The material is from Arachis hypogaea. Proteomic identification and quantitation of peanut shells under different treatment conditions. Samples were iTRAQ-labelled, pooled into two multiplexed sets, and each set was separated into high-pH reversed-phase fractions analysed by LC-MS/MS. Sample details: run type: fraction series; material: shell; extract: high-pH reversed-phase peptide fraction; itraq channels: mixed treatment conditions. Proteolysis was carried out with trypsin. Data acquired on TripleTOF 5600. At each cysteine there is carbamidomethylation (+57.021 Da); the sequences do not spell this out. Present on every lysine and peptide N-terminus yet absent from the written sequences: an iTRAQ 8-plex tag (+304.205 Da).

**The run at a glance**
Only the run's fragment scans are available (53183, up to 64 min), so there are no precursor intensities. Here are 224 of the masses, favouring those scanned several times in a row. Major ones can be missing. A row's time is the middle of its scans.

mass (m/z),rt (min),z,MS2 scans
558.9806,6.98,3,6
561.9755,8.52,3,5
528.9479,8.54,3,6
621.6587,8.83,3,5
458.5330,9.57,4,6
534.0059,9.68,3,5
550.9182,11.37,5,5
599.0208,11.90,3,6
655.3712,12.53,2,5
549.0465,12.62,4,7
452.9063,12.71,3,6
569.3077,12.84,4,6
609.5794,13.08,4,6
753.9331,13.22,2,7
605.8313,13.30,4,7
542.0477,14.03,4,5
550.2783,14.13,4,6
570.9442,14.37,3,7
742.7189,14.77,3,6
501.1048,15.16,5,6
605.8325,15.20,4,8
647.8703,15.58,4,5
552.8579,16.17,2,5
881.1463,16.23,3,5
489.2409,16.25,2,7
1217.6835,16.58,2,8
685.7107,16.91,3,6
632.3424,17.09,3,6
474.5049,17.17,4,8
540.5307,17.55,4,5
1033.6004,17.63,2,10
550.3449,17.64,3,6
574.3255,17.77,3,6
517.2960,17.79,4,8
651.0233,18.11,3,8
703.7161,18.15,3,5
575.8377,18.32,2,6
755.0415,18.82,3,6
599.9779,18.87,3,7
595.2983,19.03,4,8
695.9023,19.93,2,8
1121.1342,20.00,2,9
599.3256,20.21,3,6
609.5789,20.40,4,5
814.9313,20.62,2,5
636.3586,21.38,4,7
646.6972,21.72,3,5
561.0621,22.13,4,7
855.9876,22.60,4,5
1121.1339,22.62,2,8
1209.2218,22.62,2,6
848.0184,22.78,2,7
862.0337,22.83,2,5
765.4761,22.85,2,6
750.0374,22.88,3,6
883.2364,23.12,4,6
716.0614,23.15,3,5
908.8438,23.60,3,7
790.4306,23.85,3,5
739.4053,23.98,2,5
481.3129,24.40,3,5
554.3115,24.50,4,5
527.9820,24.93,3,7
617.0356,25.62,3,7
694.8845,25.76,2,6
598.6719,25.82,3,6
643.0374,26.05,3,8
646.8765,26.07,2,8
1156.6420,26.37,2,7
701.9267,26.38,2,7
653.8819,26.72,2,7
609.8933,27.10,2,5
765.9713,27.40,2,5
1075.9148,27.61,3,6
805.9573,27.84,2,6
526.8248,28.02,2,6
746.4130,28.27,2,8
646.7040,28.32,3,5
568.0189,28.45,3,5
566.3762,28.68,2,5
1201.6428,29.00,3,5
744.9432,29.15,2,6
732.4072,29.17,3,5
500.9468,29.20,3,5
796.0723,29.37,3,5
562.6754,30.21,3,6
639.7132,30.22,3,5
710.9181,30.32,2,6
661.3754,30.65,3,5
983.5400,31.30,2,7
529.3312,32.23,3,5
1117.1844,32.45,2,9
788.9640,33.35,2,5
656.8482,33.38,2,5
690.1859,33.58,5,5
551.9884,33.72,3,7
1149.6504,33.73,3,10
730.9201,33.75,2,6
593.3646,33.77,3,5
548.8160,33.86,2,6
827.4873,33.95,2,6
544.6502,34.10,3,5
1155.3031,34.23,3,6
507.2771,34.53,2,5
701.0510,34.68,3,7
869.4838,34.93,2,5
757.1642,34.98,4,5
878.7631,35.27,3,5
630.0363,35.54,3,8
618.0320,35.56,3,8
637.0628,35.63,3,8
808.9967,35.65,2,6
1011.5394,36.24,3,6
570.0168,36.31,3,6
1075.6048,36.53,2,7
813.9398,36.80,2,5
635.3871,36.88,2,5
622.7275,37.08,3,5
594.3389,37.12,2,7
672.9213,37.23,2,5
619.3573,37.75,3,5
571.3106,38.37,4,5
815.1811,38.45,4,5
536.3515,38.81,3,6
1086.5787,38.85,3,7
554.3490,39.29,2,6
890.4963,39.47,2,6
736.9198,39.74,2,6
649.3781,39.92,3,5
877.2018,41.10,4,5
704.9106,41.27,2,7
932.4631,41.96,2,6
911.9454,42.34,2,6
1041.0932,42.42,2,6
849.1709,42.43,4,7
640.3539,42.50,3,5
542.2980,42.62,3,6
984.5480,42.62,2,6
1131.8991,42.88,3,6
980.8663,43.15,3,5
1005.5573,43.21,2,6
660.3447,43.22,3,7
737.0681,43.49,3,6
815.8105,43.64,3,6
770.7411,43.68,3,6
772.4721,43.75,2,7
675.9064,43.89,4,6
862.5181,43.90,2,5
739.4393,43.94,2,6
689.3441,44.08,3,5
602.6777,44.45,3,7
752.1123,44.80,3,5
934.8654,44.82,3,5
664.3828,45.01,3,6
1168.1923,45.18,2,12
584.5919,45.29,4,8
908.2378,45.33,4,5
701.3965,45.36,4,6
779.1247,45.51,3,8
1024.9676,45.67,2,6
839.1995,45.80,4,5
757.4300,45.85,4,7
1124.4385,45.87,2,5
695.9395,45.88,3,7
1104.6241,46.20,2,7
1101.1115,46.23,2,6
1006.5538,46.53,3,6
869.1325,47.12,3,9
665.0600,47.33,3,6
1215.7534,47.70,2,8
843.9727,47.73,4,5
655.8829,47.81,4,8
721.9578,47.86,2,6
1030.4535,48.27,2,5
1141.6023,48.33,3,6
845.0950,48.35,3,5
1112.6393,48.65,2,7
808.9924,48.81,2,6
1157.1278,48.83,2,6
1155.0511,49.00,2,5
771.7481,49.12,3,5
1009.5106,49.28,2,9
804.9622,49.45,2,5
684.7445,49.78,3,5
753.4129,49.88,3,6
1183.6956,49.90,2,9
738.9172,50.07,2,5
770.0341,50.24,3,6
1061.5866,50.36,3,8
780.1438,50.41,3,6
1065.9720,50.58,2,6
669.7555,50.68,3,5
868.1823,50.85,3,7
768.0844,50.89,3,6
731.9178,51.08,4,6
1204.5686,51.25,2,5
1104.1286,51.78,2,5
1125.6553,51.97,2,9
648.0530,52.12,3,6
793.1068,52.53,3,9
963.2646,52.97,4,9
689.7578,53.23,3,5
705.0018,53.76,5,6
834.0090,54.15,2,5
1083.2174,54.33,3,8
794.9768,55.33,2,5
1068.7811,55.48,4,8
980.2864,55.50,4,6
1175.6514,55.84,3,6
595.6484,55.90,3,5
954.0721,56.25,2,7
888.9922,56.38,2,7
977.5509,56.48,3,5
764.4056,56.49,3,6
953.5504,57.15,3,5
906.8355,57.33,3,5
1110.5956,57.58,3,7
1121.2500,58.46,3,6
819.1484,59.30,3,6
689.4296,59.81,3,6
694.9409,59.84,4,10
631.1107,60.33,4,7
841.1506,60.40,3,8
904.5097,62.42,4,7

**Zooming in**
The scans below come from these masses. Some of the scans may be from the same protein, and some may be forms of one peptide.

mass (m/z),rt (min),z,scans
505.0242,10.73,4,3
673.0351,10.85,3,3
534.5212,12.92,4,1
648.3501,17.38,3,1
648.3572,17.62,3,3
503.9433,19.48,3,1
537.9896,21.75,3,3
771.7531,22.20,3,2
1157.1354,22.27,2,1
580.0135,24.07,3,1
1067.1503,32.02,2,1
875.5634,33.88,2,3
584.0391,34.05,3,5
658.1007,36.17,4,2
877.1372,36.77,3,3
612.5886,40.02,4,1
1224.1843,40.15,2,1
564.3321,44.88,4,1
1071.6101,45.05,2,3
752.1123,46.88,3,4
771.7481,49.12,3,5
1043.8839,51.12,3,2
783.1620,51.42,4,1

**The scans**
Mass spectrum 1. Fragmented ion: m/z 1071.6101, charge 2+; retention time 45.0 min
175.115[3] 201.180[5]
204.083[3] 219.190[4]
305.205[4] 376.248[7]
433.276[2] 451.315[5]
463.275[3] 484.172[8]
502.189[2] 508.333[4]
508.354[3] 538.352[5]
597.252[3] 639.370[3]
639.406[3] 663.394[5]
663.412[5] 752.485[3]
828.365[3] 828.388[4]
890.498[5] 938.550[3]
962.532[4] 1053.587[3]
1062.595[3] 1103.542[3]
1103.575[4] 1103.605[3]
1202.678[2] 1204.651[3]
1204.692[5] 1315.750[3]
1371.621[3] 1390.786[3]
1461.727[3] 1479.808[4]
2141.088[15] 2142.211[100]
Match: ASLSPSDLEWIMGK
Reliability: 98%
Close rivals: -
Protein: Amidohydrolase-related domain-containing protein (Ahy_A04g017234, A0A445DAH0)
What each peak is:
| m/z | ion |
|---|---|
| 376.248 | b1 |
| 663.394 | b4 |
| 451.315 | y1 |
| 1479.808 | y10 |
| 508.333 | y2 |
| 639.370 | y3 |
| 1204.651 | b9 |
| 1062.595 | parent-H2O 2+ |
| 463.275 | b2 |
| 938.550 | y5 |

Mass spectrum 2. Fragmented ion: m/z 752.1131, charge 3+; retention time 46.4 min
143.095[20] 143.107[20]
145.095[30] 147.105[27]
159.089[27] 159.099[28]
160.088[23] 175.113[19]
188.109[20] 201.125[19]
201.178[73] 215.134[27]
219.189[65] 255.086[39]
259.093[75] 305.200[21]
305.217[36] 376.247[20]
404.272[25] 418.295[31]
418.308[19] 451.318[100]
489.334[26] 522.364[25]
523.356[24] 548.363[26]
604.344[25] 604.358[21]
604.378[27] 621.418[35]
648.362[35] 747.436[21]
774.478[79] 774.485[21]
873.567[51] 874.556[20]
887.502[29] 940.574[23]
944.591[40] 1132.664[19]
Match: LADIGVAMGITGTEVAK
Reliability: 99%
Close rivals: -
Protein: P-type Ca(2+) transporter (Ahy_A06g026061, A0A445CJB1)
What each peak is:
| m/z | ion |
|---|---|
| 451.318 | y1 |
| 774.478 | b5 |
| 944.591 | b7 |
| 621.418 | y3 |
| 418.295 | b1 |
| 489.334 | b2 |
| 522.364 | y2 |
| 604.358 | b3 |

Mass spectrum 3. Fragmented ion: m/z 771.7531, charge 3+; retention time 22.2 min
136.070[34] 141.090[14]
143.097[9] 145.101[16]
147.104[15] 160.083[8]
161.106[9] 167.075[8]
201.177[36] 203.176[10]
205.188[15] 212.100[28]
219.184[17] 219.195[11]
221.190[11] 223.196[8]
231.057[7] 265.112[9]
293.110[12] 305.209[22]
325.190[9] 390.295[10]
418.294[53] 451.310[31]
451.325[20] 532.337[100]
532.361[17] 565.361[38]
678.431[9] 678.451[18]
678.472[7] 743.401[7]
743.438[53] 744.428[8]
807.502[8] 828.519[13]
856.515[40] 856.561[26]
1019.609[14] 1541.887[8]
Match: LNPNIYEDDQELNK
Reliability: 99%
Close rivals: -
Protein: Acireductone dioxygenase (Ahy_A09g042391, A0A445BFP7)
What each peak is:
| m/z | ion |
|---|---|
| 532.337 | b2 |
| 418.294 | b1 |
| 743.438 | b4 |
| 856.515 | b5 |
| 565.361 | y2 |
| 451.325 | y1 |
| 678.451 | y3 |
| 390.295 | a1 |
| 325.190 | int(PNI) |
| 807.502 | y4 |

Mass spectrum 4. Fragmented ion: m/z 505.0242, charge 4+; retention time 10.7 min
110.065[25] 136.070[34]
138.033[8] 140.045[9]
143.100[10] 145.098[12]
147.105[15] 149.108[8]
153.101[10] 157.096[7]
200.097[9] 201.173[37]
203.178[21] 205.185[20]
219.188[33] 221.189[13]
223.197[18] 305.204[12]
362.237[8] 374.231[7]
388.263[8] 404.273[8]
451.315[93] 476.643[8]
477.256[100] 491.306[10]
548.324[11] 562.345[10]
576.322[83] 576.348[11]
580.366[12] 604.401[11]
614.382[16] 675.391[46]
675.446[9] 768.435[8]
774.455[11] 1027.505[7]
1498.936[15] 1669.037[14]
Match: GDVVVAQDGSGNYK
Reliability: 99%
Close rivals: -
Protein: Pectinesterase (Ahy_B03g065807, A0A445A2F0)
What each peak is:
| m/z | ion |
|---|---|
| 477.256 | b2 |
| 451.315 | y1 |
| 576.322 | b3 |
| 675.391 | b4 |
| 614.382 | y2 |
| 774.455 | b5 |
| 548.324 | a3 |
| 362.237 | b1 |
| 1027.505 | y7-NH3 |

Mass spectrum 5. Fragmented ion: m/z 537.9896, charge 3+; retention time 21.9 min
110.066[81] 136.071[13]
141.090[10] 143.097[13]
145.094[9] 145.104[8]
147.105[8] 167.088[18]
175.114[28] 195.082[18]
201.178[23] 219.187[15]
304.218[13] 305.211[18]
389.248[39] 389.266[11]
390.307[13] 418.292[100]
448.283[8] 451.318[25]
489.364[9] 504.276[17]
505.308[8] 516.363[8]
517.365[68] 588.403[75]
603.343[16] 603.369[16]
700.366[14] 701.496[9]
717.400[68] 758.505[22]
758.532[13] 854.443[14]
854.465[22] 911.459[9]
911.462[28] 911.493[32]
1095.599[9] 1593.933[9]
Match: LVAIGHNVDTLR
Reliability: 99%
Close rivals: -
Protein: P-type Ca(2+) transporter (Ahy_A06g026061, A0A445CJB1)
What each peak is:
| m/z | ion |
|---|---|
| 418.292 | b1 |
| 588.403 | b3 |
| 517.365 | b2 |
| 717.400 | y6 |
| 389.248 | y3 |
| 911.462 | y8 |
| 758.505 | b5 |
| 305.211 | intact tag |
| 504.276 | y4 |
| 603.343 | y5 |
| 854.443 | y7 |
| 700.366 | y6-NH3 |
| 390.307 | a1 |
| 489.364 | a2 |
| 701.496 | b4 |
| 1095.599 | y10 |
| 505.308 | b7 2+ |
| 448.283 | b6 2+ |

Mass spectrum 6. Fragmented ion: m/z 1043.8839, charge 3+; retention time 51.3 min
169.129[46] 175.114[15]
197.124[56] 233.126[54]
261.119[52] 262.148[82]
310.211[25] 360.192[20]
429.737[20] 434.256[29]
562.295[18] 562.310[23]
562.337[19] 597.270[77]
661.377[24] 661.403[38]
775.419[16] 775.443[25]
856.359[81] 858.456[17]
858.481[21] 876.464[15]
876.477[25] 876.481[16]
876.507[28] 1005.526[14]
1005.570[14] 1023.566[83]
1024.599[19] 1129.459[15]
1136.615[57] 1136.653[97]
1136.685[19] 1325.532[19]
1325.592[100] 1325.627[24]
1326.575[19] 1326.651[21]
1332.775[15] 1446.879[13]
Match: EGAVNTFLPVLPYVPVSADGSDGYDSR
Reliability: 90%
Close rivals: -
Protein: K Homology domain-containing protein (Ahy_B10g105540, A0A444X8C6)
What each peak is:
| m/z | ion |
|---|---|
| 262.148 | y2 |
| 856.359 | y8 |
| 597.270 | y5 |
| 1136.615 | b8 |
| 434.256 | b1 |
| 876.477 | b6 |
| 310.211 | int(LPV) |
| 661.377 | b4 |
| 562.310 | b3 |
| 360.192 | int(PYV) |
| 858.456 | b6-H2O |
| 775.419 | b5 |
| 1129.459 | y11 |
| 1005.526 | b7-H2O |

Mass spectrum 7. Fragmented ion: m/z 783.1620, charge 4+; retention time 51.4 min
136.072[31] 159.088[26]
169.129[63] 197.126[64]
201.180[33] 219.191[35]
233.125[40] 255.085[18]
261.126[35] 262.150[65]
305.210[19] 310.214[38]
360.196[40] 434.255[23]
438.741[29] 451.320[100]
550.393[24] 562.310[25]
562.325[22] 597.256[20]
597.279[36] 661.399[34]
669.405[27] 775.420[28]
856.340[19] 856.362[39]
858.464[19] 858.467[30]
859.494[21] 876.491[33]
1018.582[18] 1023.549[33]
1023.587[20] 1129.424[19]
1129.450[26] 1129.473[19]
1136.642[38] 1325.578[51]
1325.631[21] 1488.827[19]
Same neutral mass as scan 6, in a different charge state and at about the same time. Recurring here: that scan's b1, b3, b5, y2, y5, y8 and y11.
Match: EGAVNTFLPVLPYVPVSADGSDGYDSR
Reliability: 90%
Close rivals: -
Protein: K Homology domain-containing protein (Ahy_B10g105540, A0A444X8C6)
What each peak is:
| m/z | ion |
|---|---|
| 262.150 | y2 |
| 1325.578 | y13 |
| 310.214 | int(LPV) |
| 1136.642 | b8 |
| 1023.549 | b7 |
| 775.420 | b5 |
| 1129.450 | y11 |
| 562.310 | b3 |
| 434.255 | b1 |
| 597.256 | y5 |
| 305.210 | intact tag |
| 856.340 | y8 |
| 858.464 | b6-H2O |

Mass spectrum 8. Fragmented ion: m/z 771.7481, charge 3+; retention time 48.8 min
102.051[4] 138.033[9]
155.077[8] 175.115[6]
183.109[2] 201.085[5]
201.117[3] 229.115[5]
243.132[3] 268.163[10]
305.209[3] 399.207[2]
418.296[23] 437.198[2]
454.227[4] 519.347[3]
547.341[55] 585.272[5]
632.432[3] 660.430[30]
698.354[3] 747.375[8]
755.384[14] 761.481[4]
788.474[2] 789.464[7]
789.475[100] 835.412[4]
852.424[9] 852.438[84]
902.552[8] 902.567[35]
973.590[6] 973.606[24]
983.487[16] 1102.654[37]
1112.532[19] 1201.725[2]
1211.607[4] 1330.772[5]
Match: not identified

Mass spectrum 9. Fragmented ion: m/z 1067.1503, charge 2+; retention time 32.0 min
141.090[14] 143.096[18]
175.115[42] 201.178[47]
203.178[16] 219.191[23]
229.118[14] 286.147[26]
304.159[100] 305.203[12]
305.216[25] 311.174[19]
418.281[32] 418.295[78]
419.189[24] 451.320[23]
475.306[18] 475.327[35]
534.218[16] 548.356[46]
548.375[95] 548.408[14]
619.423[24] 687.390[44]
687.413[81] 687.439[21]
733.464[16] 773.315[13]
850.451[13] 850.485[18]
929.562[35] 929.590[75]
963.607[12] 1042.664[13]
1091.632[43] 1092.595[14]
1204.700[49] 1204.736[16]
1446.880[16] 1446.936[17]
Match: no confident match

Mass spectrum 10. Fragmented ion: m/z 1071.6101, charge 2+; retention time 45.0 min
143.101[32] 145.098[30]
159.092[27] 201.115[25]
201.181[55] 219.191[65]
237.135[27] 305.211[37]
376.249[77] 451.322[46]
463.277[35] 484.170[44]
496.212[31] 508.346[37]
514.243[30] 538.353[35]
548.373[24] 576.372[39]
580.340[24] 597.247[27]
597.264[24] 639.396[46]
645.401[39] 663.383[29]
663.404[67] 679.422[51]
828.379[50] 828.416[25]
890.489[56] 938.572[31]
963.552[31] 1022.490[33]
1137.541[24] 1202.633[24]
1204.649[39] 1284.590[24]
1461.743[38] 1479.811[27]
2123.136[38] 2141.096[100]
Same precursor as scan 1 and at about the same time. The peaks in common include that scan's b1, b4, b9, y1, y2 and y10.
Match: ASLSPSDLEWIMGK
Reliability: 99%
Close rivals: -
Protein: Amidohydrolase-related domain-containing protein (Ahy_A04g017234, A0A445DAH0)
What each peak is:
| m/z | ion |
|---|---|
| 376.249 | b1 |
| 663.404 | b4 |
| 451.322 | y1 |
| 576.372 | b3 |
| 645.401 | b4-H2O |
| 1204.649 | b9 |
| 508.346 | y2 |
| 159.092 | immonium W |
| 1479.811 | y10 |
| 548.373 | a3 |

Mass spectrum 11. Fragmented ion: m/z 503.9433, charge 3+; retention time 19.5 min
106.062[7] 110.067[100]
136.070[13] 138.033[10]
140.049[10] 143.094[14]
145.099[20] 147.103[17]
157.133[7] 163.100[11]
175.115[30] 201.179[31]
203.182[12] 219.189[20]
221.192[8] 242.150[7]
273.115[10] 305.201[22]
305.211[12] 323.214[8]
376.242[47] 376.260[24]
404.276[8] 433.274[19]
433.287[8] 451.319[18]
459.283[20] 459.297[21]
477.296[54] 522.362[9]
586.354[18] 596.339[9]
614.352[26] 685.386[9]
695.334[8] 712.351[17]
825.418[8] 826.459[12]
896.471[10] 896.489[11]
Match: ATHAIQFFDR
Reliability: 99%
Close rivals: -
Protein: Pentacotripeptide-repeat region of PRORP domain-containing protein (Ahy_B01g056605, A0A445AZ87)
What each peak is:
| m/z | ion |
|---|---|
| 477.296 | b2 |
| 376.242 | b1 |
| 175.115 | y1 |
| 614.352 | b3 |
| 459.283 | b2-H2O |
| 586.354 | a3 |
| 712.351 | y5 |
| 305.211 | intact tag |
| 896.471 | y7 |
| 273.115 | y2-NH3 |
| 685.386 | b4 |
| 596.339 | b3-H2O |
| 825.418 | y6 |

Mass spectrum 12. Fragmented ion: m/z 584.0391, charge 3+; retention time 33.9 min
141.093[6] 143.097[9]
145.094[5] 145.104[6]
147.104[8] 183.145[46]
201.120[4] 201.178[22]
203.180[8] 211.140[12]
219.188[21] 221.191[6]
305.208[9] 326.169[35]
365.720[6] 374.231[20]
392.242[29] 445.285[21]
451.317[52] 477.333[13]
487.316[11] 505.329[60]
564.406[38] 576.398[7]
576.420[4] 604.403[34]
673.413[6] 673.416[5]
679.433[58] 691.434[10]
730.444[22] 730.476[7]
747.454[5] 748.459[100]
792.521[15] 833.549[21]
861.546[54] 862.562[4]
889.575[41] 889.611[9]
Match: SLVSGLPIDLK
Reliability: 99%
Close rivals: -
Protein: Enoyl-[acyl-carrier-protein] reductase [NADH], chloroplastic (ENR1-3, D8KXZ8)
What each peak is:
| m/z | ion |
|---|---|
| 748.459 | b5 |
| 505.329 | b2 |
| 679.433 | y3 |
| 861.546 | b6 |
| 451.317 | y1 |
| 889.575 | y5 |
| 564.406 | y2 |
| 604.403 | b3 |
| 392.242 | b1 |
| 730.444 | b5-H2O |
| 445.285 | y5 2+ |
| 833.549 | a6 |
| 792.521 | y4 |
| 477.333 | a2 |
| 487.316 | b2-H2O |
| 691.434 | b4 |
| 576.398 | a3 |
| 673.416 | b4-H2O |

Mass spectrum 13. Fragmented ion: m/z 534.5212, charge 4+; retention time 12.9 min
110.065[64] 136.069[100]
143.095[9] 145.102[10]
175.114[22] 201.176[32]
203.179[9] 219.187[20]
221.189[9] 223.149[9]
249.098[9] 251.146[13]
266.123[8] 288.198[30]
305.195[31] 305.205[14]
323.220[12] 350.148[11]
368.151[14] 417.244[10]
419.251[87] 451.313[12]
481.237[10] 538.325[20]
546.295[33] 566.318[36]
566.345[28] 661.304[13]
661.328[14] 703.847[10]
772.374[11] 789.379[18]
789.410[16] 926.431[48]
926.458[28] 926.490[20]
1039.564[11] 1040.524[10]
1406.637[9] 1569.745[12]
Match: NFYTEHIHQDEEIR
Reliability: 99%
Close rivals: -
Protein: Acireductone dioxygenase (Ahy_A09g042391, A0A445BFP7)
What each peak is:
| m/z | ion |
|---|---|
| 419.251 | b1 |
| 926.431 | y7 |
| 566.318 | b2 |
| 546.295 | y4 |
| 288.198 | y2 |
| 538.325 | a2 |
| 789.379 | y6 |
| 661.304 | y5 |
| 1569.745 | y12 |
| 481.237 | int(TEHI) |
| 417.244 | y3 |
| 703.847 | y11 2+ |

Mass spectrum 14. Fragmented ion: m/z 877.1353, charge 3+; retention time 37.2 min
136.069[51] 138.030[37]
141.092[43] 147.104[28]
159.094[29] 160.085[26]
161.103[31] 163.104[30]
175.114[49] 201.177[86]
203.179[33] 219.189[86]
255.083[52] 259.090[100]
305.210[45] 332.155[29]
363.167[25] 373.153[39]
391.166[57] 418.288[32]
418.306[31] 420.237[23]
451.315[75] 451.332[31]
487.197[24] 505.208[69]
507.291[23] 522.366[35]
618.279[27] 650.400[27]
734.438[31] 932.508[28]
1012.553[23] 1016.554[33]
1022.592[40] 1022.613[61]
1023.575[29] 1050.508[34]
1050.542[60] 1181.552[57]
Match: IASDDDEMVQISGDLDVAK
Reliability: 60%
Close rivals: something else 40%
Protein: K Homology domain-containing protein (Ahy_B10g105540, A0A444X8C6), if the peptide is right
What each peak is:
| m/z | ion |
|---|---|
| 451.315 | y1 |
| 1181.552 | b8 |
| 305.210 | intact tag |
| 1050.508 | b7 |
| 418.288 | b1 |

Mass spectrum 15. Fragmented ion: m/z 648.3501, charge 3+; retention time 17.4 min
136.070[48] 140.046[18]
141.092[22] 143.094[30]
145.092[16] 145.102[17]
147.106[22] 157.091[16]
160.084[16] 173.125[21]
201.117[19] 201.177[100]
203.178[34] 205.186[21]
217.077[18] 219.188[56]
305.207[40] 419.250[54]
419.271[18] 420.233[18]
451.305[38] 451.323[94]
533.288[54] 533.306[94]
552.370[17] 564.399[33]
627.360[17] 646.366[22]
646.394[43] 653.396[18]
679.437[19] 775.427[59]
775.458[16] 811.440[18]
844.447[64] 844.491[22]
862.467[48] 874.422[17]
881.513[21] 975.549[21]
Match: NNLESISSDDLK
Reliability: 99%
Close rivals: -
Protein: Histidine--tRNA ligase, cytoplasmic (Ahy_A04g021479, A0A445DKF6)
What each peak is:
| m/z | ion |
|---|---|
| 451.323 | y1 |
| 533.306 | b2 |
| 844.447 | b5-H2O |
| 775.427 | b4 |
| 419.250 | b1 |
| 862.467 | b5 |
| 646.394 | b3 |
| 564.399 | y2 |
| 881.513 | y5 |
| 975.549 | b6 |
| 679.437 | y3 |

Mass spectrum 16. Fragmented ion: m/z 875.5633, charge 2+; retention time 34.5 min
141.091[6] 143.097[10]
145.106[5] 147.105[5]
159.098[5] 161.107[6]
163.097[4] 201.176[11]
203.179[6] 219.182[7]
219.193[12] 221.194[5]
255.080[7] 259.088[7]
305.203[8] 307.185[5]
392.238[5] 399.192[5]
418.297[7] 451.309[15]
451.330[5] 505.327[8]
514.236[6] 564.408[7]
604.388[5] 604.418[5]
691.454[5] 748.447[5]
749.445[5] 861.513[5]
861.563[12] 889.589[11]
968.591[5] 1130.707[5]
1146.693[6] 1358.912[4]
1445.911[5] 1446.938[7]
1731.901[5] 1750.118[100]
The same neutral mass as scan 12, at another charge. The peaks in common include that scan's b1, b2, b5, y1 and y2.
Match: SLVSGLPIDLK
Reliability: 90%
Close rivals: -
Protein: Enoyl-[acyl-carrier-protein] reductase [NADH], chloroplastic (ENR1-3, D8KXZ8)
What each peak is:
| m/z | ion |
|---|---|
| 451.309 | y1 |
| 505.327 | b2 |
| 564.408 | y2 |
| 1146.693 | y8 |
| 392.238 | b1 |
| 604.388 | b3 |
| 748.447 | b5 |
| 861.513 | b6 |

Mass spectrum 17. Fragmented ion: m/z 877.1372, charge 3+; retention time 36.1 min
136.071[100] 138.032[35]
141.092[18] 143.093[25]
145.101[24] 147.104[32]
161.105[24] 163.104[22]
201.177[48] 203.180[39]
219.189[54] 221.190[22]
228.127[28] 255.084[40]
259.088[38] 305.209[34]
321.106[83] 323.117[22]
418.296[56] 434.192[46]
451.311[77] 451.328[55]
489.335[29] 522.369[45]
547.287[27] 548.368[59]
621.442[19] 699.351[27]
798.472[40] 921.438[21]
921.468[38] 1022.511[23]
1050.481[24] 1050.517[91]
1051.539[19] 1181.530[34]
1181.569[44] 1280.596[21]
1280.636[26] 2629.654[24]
Match: IASDDDEMVQISGDLDVAK
Reliability: 90%
Close rivals: -
Protein: K Homology domain-containing protein (Ahy_B10g105540, A0A444X8C6)
What each peak is:
| m/z | ion |
|---|---|
| 451.311 | y1 |
| 548.368 | a3 |
| 418.296 | b1 |
| 1181.530 | b8 |
| 489.335 | b2 |
| 1050.481 | b7 |
| 1280.596 | b9 |
| 921.438 | b6 |

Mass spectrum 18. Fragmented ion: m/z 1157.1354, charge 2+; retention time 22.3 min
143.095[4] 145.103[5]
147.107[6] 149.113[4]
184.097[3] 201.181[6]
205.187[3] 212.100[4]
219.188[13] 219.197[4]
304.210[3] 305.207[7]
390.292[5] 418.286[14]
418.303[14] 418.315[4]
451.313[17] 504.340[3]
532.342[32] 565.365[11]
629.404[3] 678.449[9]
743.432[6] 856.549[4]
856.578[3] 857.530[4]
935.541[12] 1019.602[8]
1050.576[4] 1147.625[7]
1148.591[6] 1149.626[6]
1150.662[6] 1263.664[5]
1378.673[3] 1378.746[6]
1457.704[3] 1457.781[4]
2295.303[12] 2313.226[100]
Same neutral mass as scan 3, at another charge and at about the same time. Shared peaks include scan 3's b1, b2, b4, y1, y2 and y3.
Match: LNPNIYEDDQELNK
Reliability: 99%
Close rivals: -
Protein: Acireductone dioxygenase (Ahy_A09g042391, A0A445BFP7)
What each peak is:
| m/z | ion |
|---|---|
| 2313.226 | parent |
| 532.342 | b2 |
| 451.313 | y1 |
| 418.303 | b1 |
| 935.541 | y5 |
| 565.365 | y2 |
| 678.449 | y3 |
| 1019.602 | b6 |
| 743.432 | b4 |
| 1148.591 | parent-NH3 2+ |
| 1263.664 | b8 |
| 1050.576 | y6 |
| 629.404 | b3 |
| 1378.673 | b9 |
| 504.340 | a2 |
| 1457.704 | y9 |

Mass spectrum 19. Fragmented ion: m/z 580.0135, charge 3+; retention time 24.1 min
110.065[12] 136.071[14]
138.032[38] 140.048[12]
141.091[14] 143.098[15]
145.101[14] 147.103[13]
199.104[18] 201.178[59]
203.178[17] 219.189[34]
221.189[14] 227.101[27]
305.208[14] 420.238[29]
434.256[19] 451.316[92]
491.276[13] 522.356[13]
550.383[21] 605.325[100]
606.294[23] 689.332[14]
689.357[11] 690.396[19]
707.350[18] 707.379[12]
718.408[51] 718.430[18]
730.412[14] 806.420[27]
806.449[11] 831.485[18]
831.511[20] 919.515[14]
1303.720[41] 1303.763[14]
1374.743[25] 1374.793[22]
Match: DANLLVEEVK
Reliability: 99%
Close rivals: -
Protein: Golgi to ER traffic protein (Ahy_A04g018805, A0A445DEM7)
What each peak is:
| m/z | ion |
|---|---|
| 451.316 | y1 |
| 718.408 | b4 |
| 420.238 | b1 |
| 550.383 | y2 |
| 831.485 | b5 |
| 491.276 | b2 |

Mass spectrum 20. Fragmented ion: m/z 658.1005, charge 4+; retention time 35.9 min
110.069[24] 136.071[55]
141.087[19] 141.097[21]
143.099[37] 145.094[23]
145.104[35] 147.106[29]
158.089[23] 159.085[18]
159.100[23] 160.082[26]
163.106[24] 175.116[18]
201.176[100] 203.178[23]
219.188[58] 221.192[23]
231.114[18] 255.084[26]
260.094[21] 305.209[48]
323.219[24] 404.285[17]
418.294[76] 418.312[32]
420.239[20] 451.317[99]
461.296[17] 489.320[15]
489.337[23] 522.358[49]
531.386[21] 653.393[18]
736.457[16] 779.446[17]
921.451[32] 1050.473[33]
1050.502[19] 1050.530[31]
Same neutral mass as scan 17, in a different charge state and at about the same time. Recurring here: that scan's b1, b2, b6, b7 and y1.
Match: IASDDDEMVQISGDLDVAK
Reliability: 90%
Close rivals: -
Protein: K Homology domain-containing protein (Ahy_B10g105540, A0A444X8C6)
What each peak is:
| m/z | ion |
|---|---|
| 451.317 | y1 |
| 418.294 | b1 |
| 522.358 | y2 |
| 921.451 | b6 |
| 489.337 | b2 |
| 1050.502 | b7 |
| 736.457 | y4 |

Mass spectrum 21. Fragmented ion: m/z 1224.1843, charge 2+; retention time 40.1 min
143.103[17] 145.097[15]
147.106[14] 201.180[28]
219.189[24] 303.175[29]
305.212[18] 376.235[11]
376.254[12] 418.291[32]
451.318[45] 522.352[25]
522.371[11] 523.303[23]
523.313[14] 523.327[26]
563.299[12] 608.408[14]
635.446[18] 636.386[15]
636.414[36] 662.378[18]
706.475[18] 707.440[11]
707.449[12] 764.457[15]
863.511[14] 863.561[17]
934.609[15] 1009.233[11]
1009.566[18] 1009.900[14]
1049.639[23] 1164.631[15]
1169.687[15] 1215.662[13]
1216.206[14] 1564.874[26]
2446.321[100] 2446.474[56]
Match: AFIAGVADDNGYGWAIAK
Reliability: 99%
Close rivals: -
Protein: Enoyl-[acyl-carrier-protein] reductase [NADH], chloroplastic (ENR1-3, D8KXZ8)
What each peak is:
| m/z | ion |
|---|---|
| 451.318 | y1 |
| 636.414 | b3 |
| 522.352 | y2 |
| 305.212 | intact tag |
| 635.446 | y3 |
| 706.475 | y4 |
| 1164.631 | b9 |
| 764.457 | b5 |
| 608.408 | a3 |
| 523.313 | b2 |
| 1215.662 | parent-NH3 2+ |
| 376.254 | b1 |
| 707.440 | b4 |

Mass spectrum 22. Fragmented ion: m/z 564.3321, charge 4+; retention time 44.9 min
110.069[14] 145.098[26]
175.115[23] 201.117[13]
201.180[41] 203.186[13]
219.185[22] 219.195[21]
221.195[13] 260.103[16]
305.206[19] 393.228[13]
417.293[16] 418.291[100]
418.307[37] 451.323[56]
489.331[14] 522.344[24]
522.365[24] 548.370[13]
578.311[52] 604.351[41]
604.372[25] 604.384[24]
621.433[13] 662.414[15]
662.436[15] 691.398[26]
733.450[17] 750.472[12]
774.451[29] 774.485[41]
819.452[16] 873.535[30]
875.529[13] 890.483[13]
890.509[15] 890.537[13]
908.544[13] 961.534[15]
The same neutral mass as scan 2, in a different charge state. Recurring here: scan 2's b1, b2, b3, y1, y2 and y3.
Match: LADIGVAMGITGTEVAK
Reliability: 99%
Close rivals: -
Protein: P-type Ca(2+) transporter (Ahy_A06g026061, A0A445CJB1)
What each peak is:
| m/z | ion |
|---|---|
| 418.291 | b1 |
| 451.323 | y1 |
| 604.351 | b3 |
| 873.535 | b6 |
| 774.451 | b5 |
| 691.398 | y11 2+ |
| 522.365 | y2 |
| 733.450 | y4-NH3 |
| 489.331 | b2 |
| 890.537 | y6-H2O |
| 908.544 | y6 |
| 621.433 | y3 |
| 750.472 | y4 |
Looks chimeric with: LPFAAAQIGQAFR [z=3] - y3 393.228, y5 578.311, y7 819.452, y9 961.534

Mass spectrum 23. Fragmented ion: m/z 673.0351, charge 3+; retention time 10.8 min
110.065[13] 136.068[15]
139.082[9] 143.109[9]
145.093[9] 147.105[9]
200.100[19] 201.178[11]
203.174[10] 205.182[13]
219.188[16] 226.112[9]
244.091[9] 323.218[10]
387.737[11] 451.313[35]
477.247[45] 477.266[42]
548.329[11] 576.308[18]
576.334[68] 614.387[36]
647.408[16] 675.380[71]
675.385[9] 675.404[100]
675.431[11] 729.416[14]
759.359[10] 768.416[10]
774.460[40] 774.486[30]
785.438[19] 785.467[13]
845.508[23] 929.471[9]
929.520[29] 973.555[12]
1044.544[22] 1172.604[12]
Same neutral mass as scan 4, at another charge and at about the same time. Recurring here: scan 4's b2, b3, b4, b5, y1 and y2.
Match: GDVVVAQDGSGNYK
Reliability: 99%
Close rivals: -
Protein: Pectinesterase (Ahy_B03g065807, A0A445A2F0)
What each peak is:
| m/z | ion |
|---|---|
| 675.404 | b4 |
| 576.334 | b3 |
| 477.266 | b2 |
| 774.460 | b5 |
| 614.387 | y2 |
| 451.313 | y1 |
| 929.520 | y6 |
| 845.508 | b6 |
| 1044.544 | y7 |
| 785.438 | y4 |
| 647.408 | a4 |
| 973.555 | b7 |
| 1172.604 | y8 |
| 548.329 | a3 |
| 768.416 | y4-NH3 |

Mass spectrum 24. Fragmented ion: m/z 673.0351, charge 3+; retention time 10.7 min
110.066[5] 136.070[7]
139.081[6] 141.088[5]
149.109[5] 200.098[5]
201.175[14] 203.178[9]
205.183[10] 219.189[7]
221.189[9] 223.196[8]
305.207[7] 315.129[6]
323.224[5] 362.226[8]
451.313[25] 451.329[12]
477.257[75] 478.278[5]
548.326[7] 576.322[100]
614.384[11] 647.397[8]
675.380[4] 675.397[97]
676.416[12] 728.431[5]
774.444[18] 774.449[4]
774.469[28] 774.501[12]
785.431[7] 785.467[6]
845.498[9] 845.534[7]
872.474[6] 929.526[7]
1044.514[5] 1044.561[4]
Same precursor as scan 23 and at about the same time. Recurring here: scan 23's b2, b3, b4, b5, b6, y1, y2 and y4.
Match: GDVVVAQDGSGNYK
Reliability: 99%
Close rivals: -
Protein: Pectinesterase (Ahy_B03g065807, A0A445A2F0)
What each peak is:
| m/z | ion |
|---|---|
| 576.322 | b3 |
| 675.397 | b4 |
| 477.257 | b2 |
| 774.469 | b5 |
| 451.313 | y1 |
| 614.384 | y2 |
| 845.498 | b6 |
| 647.397 | a4 |
| 362.226 | b1 |
| 548.326 | a3 |
| 785.431 | y4 |
| 315.129 | int(AQD) |
| 872.474 | y5 |
| 1044.514 | y7 |
| 728.431 | y3 |

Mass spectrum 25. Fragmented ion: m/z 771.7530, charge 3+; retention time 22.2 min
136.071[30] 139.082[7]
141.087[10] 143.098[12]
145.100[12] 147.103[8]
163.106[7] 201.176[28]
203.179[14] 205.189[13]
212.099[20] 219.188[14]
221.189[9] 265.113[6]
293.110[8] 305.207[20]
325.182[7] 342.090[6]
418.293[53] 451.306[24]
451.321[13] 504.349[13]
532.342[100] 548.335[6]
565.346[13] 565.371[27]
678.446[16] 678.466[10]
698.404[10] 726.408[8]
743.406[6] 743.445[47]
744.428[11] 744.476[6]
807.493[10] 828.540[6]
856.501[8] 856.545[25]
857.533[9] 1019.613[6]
Same precursor as scan 3 and at about the same time. Recurring here: scan 3's b1, b2, b4, y1, y2, y3 and y4.
Match: LNPNIYEDDQELNK
Reliability: 99%
Close rivals: -
Protein: Acireductone dioxygenase (Ahy_A09g042391, A0A445BFP7)
What each peak is:
| m/z | ion |
|---|---|
| 532.342 | b2 |
| 418.293 | b1 |
| 743.445 | b4 |
| 565.371 | y2 |
| 678.446 | y3 |
| 504.349 | a2 |
| 451.321 | y1 |
| 807.493 | y4 |
| 726.408 | b4-NH3 |
| 548.335 | y2-NH3 |

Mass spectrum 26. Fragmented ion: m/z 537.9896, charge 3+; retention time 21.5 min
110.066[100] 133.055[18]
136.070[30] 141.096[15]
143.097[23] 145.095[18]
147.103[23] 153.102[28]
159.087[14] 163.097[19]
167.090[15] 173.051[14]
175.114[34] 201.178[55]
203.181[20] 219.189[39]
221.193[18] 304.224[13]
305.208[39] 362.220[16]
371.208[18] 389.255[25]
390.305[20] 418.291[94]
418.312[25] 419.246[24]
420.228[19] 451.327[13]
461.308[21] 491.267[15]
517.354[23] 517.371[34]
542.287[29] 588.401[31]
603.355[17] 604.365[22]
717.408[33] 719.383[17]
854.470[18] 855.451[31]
Same precursor as scan 5 and at about the same time. Shared peaks include scan 5's b2, b3, y3, y5 and y6.
Match: LVAIGHNVDTLR
Reliability: 90%
Close rivals: -
Protein: P-type Ca(2+) transporter (Ahy_A06g026061, A0A445CJB1)
What each peak is:
| m/z | ion |
|---|---|
| 517.371 | b2 |
| 717.408 | y6 |
| 588.401 | b3 |
| 389.255 | y3 |
| 390.305 | a1 |
| 854.470 | y7 |
| 603.355 | y5 |

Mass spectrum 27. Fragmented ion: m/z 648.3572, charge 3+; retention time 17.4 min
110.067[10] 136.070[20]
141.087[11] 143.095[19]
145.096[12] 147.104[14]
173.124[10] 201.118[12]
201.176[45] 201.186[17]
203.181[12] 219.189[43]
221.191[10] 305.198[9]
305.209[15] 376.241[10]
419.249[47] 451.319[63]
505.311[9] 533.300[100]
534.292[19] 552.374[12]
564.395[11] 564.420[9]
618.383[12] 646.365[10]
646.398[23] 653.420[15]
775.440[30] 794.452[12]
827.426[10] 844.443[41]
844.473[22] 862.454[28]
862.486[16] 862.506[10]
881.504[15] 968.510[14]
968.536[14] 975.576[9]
The same precursor as scan 15 and at about the same time. Recurring here: scan 15's b1, b2, b4, b5, y1, y2 and y5.
Match: NNLESISSDDLK
Reliability: 99%
Close rivals: -
Protein: Histidine--tRNA ligase, cytoplasmic (Ahy_A04g021479, A0A445DKF6)
What each peak is:
| m/z | ion |
|---|---|
| 533.300 | b2 |
| 451.319 | y1 |
| 419.249 | b1 |
| 844.443 | b5-H2O |
| 775.440 | b4 |
| 862.454 | b5 |
| 305.209 | intact tag |
| 881.504 | y5 |
| 968.510 | y6 |
| 618.383 | a3 |
| 794.452 | y4 |
| 564.395 | y2 |
| 505.311 | a2 |

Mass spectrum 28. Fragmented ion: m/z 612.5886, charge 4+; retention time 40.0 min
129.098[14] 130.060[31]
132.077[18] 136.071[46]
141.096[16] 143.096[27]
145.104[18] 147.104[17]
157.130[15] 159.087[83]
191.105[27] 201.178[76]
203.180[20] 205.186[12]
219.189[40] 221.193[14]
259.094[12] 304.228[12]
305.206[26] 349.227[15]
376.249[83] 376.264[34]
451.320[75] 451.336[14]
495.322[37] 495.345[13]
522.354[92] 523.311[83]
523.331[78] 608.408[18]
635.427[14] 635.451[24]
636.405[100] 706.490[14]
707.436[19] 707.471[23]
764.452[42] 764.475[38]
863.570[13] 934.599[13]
Same neutral mass as scan 21, in a different charge state and at about the same time. The peaks in common include scan 21's b2, b3, b4, b5, y1, y2, y3 and y4.
Match: AFIAGVADDNGYGWAIAK
Reliability: 99%
Close rivals: -
Protein: Enoyl-[acyl-carrier-protein] reductase [NADH], chloroplastic (ENR1-3, D8KXZ8)
What each peak is:
| m/z | ion |
|---|---|
| 636.405 | b3 |
| 522.354 | y2 |
| 523.311 | b2 |
| 376.249 | b1 |
| 451.320 | y1 |
| 764.452 | b5 |
| 495.322 | a2 |
| 635.451 | y3 |
| 707.436 | b4 |
| 608.408 | a3 |
| 706.490 | y4 |

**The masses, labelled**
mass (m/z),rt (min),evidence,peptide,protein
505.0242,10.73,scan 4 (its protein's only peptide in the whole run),GDVVVAQDGSGNYK,Pectinesterase (A0A445A2F0) (rests on one peptide)
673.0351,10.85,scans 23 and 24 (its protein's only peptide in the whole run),GDVVVAQDGSGNYK,Pectinesterase (A0A445A2F0) (rests on one peptide)
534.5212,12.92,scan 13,NFYTEHIHQDEEIR,Acireductone dioxygenase (A0A445BFP7)
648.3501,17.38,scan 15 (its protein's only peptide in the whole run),NNLESISSDDLK,"Histidine--tRNA ligase, cytoplasmic (A0A445DKF6) (rests on one peptide)"
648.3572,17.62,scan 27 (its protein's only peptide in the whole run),NNLESISSDDLK,"Histidine--tRNA ligase, cytoplasmic (A0A445DKF6) (rests on one peptide)"
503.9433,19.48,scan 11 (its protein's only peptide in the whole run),ATHAIQFFDR,Pentacotripeptide-repeat region of PRORP domain-containing protein (A0A445AZ87) (rests on one peptide)
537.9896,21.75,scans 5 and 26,LVAIGHNVDTLR,P-type Ca(2+) transporter (A0A445CJB1)
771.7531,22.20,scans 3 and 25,LNPNIYEDDQELNK,Acireductone dioxygenase (A0A445BFP7)
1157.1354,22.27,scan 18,LNPNIYEDDQELNK,Acireductone dioxygenase (A0A445BFP7)
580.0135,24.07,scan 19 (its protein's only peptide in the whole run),DANLLVEEVK,Golgi to ER traffic protein (A0A445DEM7) (rests on one peptide)
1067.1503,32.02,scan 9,unassigned,-
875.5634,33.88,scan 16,SLVSGLPIDLK,ENR1-3
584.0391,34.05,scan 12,SLVSGLPIDLK,ENR1-3
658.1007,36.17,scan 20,IASDDDEMVQISGDLDVAK,K Homology domain-containing protein (A0A444X8C6)
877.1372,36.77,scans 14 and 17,IASDDDEMVQISGDLDVAK,K Homology domain-containing protein (A0A444X8C6)
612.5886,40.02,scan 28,AFIAGVADDNGYGWAIAK,ENR1-3
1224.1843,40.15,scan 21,AFIAGVADDNGYGWAIAK,ENR1-3
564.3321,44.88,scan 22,LADIGVAMGITGTEVAK,P-type Ca(2+) transporter (A0A445CJB1)
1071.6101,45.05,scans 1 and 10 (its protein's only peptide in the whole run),ASLSPSDLEWIMGK,Amidohydrolase-related domain-containing protein (A0A445DAH0) (rests on one peptide)
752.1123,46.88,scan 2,LADIGVAMGITGTEVAK,P-type Ca(2+) transporter (A0A445CJB1)
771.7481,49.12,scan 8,unassigned,-
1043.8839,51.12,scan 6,EGAVNTFLPVLPYVPVSADGSDGYDSR,K Homology domain-containing protein (A0A444X8C6)
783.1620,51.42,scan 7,EGAVNTFLPVLPYVPVSADGSDGYDSR,K Homology domain-containing protein (A0A444X8C6)

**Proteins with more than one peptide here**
- Scans 2, 5, 22 and 26: 2 peptides of P-type Ca(2+) transporter (Ahy_A06g026061, A0A445CJB1). These scans cover residues 399-410 and 744-760 of its 1062 residues.
- Scans 3, 13, 18 and 25: 2 peptides of Acireductone dioxygenase (Ahy_A09g042391, A0A445BFP7). These scans cover residues 414-427 and 456-469 of its 559 residues.
- Scans 6, 7, 17 and 20: 2 peptides of K Homology domain-containing protein (Ahy_B10g105540, A0A444X8C6). These scans cover residues 412-430 and 448-474 of its 544 residues. Scan 14 may belong here too.
- Scans 12, 16, 21 and 28: 2 peptides of Enoyl-[acyl-carrier-protein] reductase [NADH], chloroplastic (ENR1-3, D8KXZ8). These scans cover residues 79-89 and 93-110 of its 389 residues.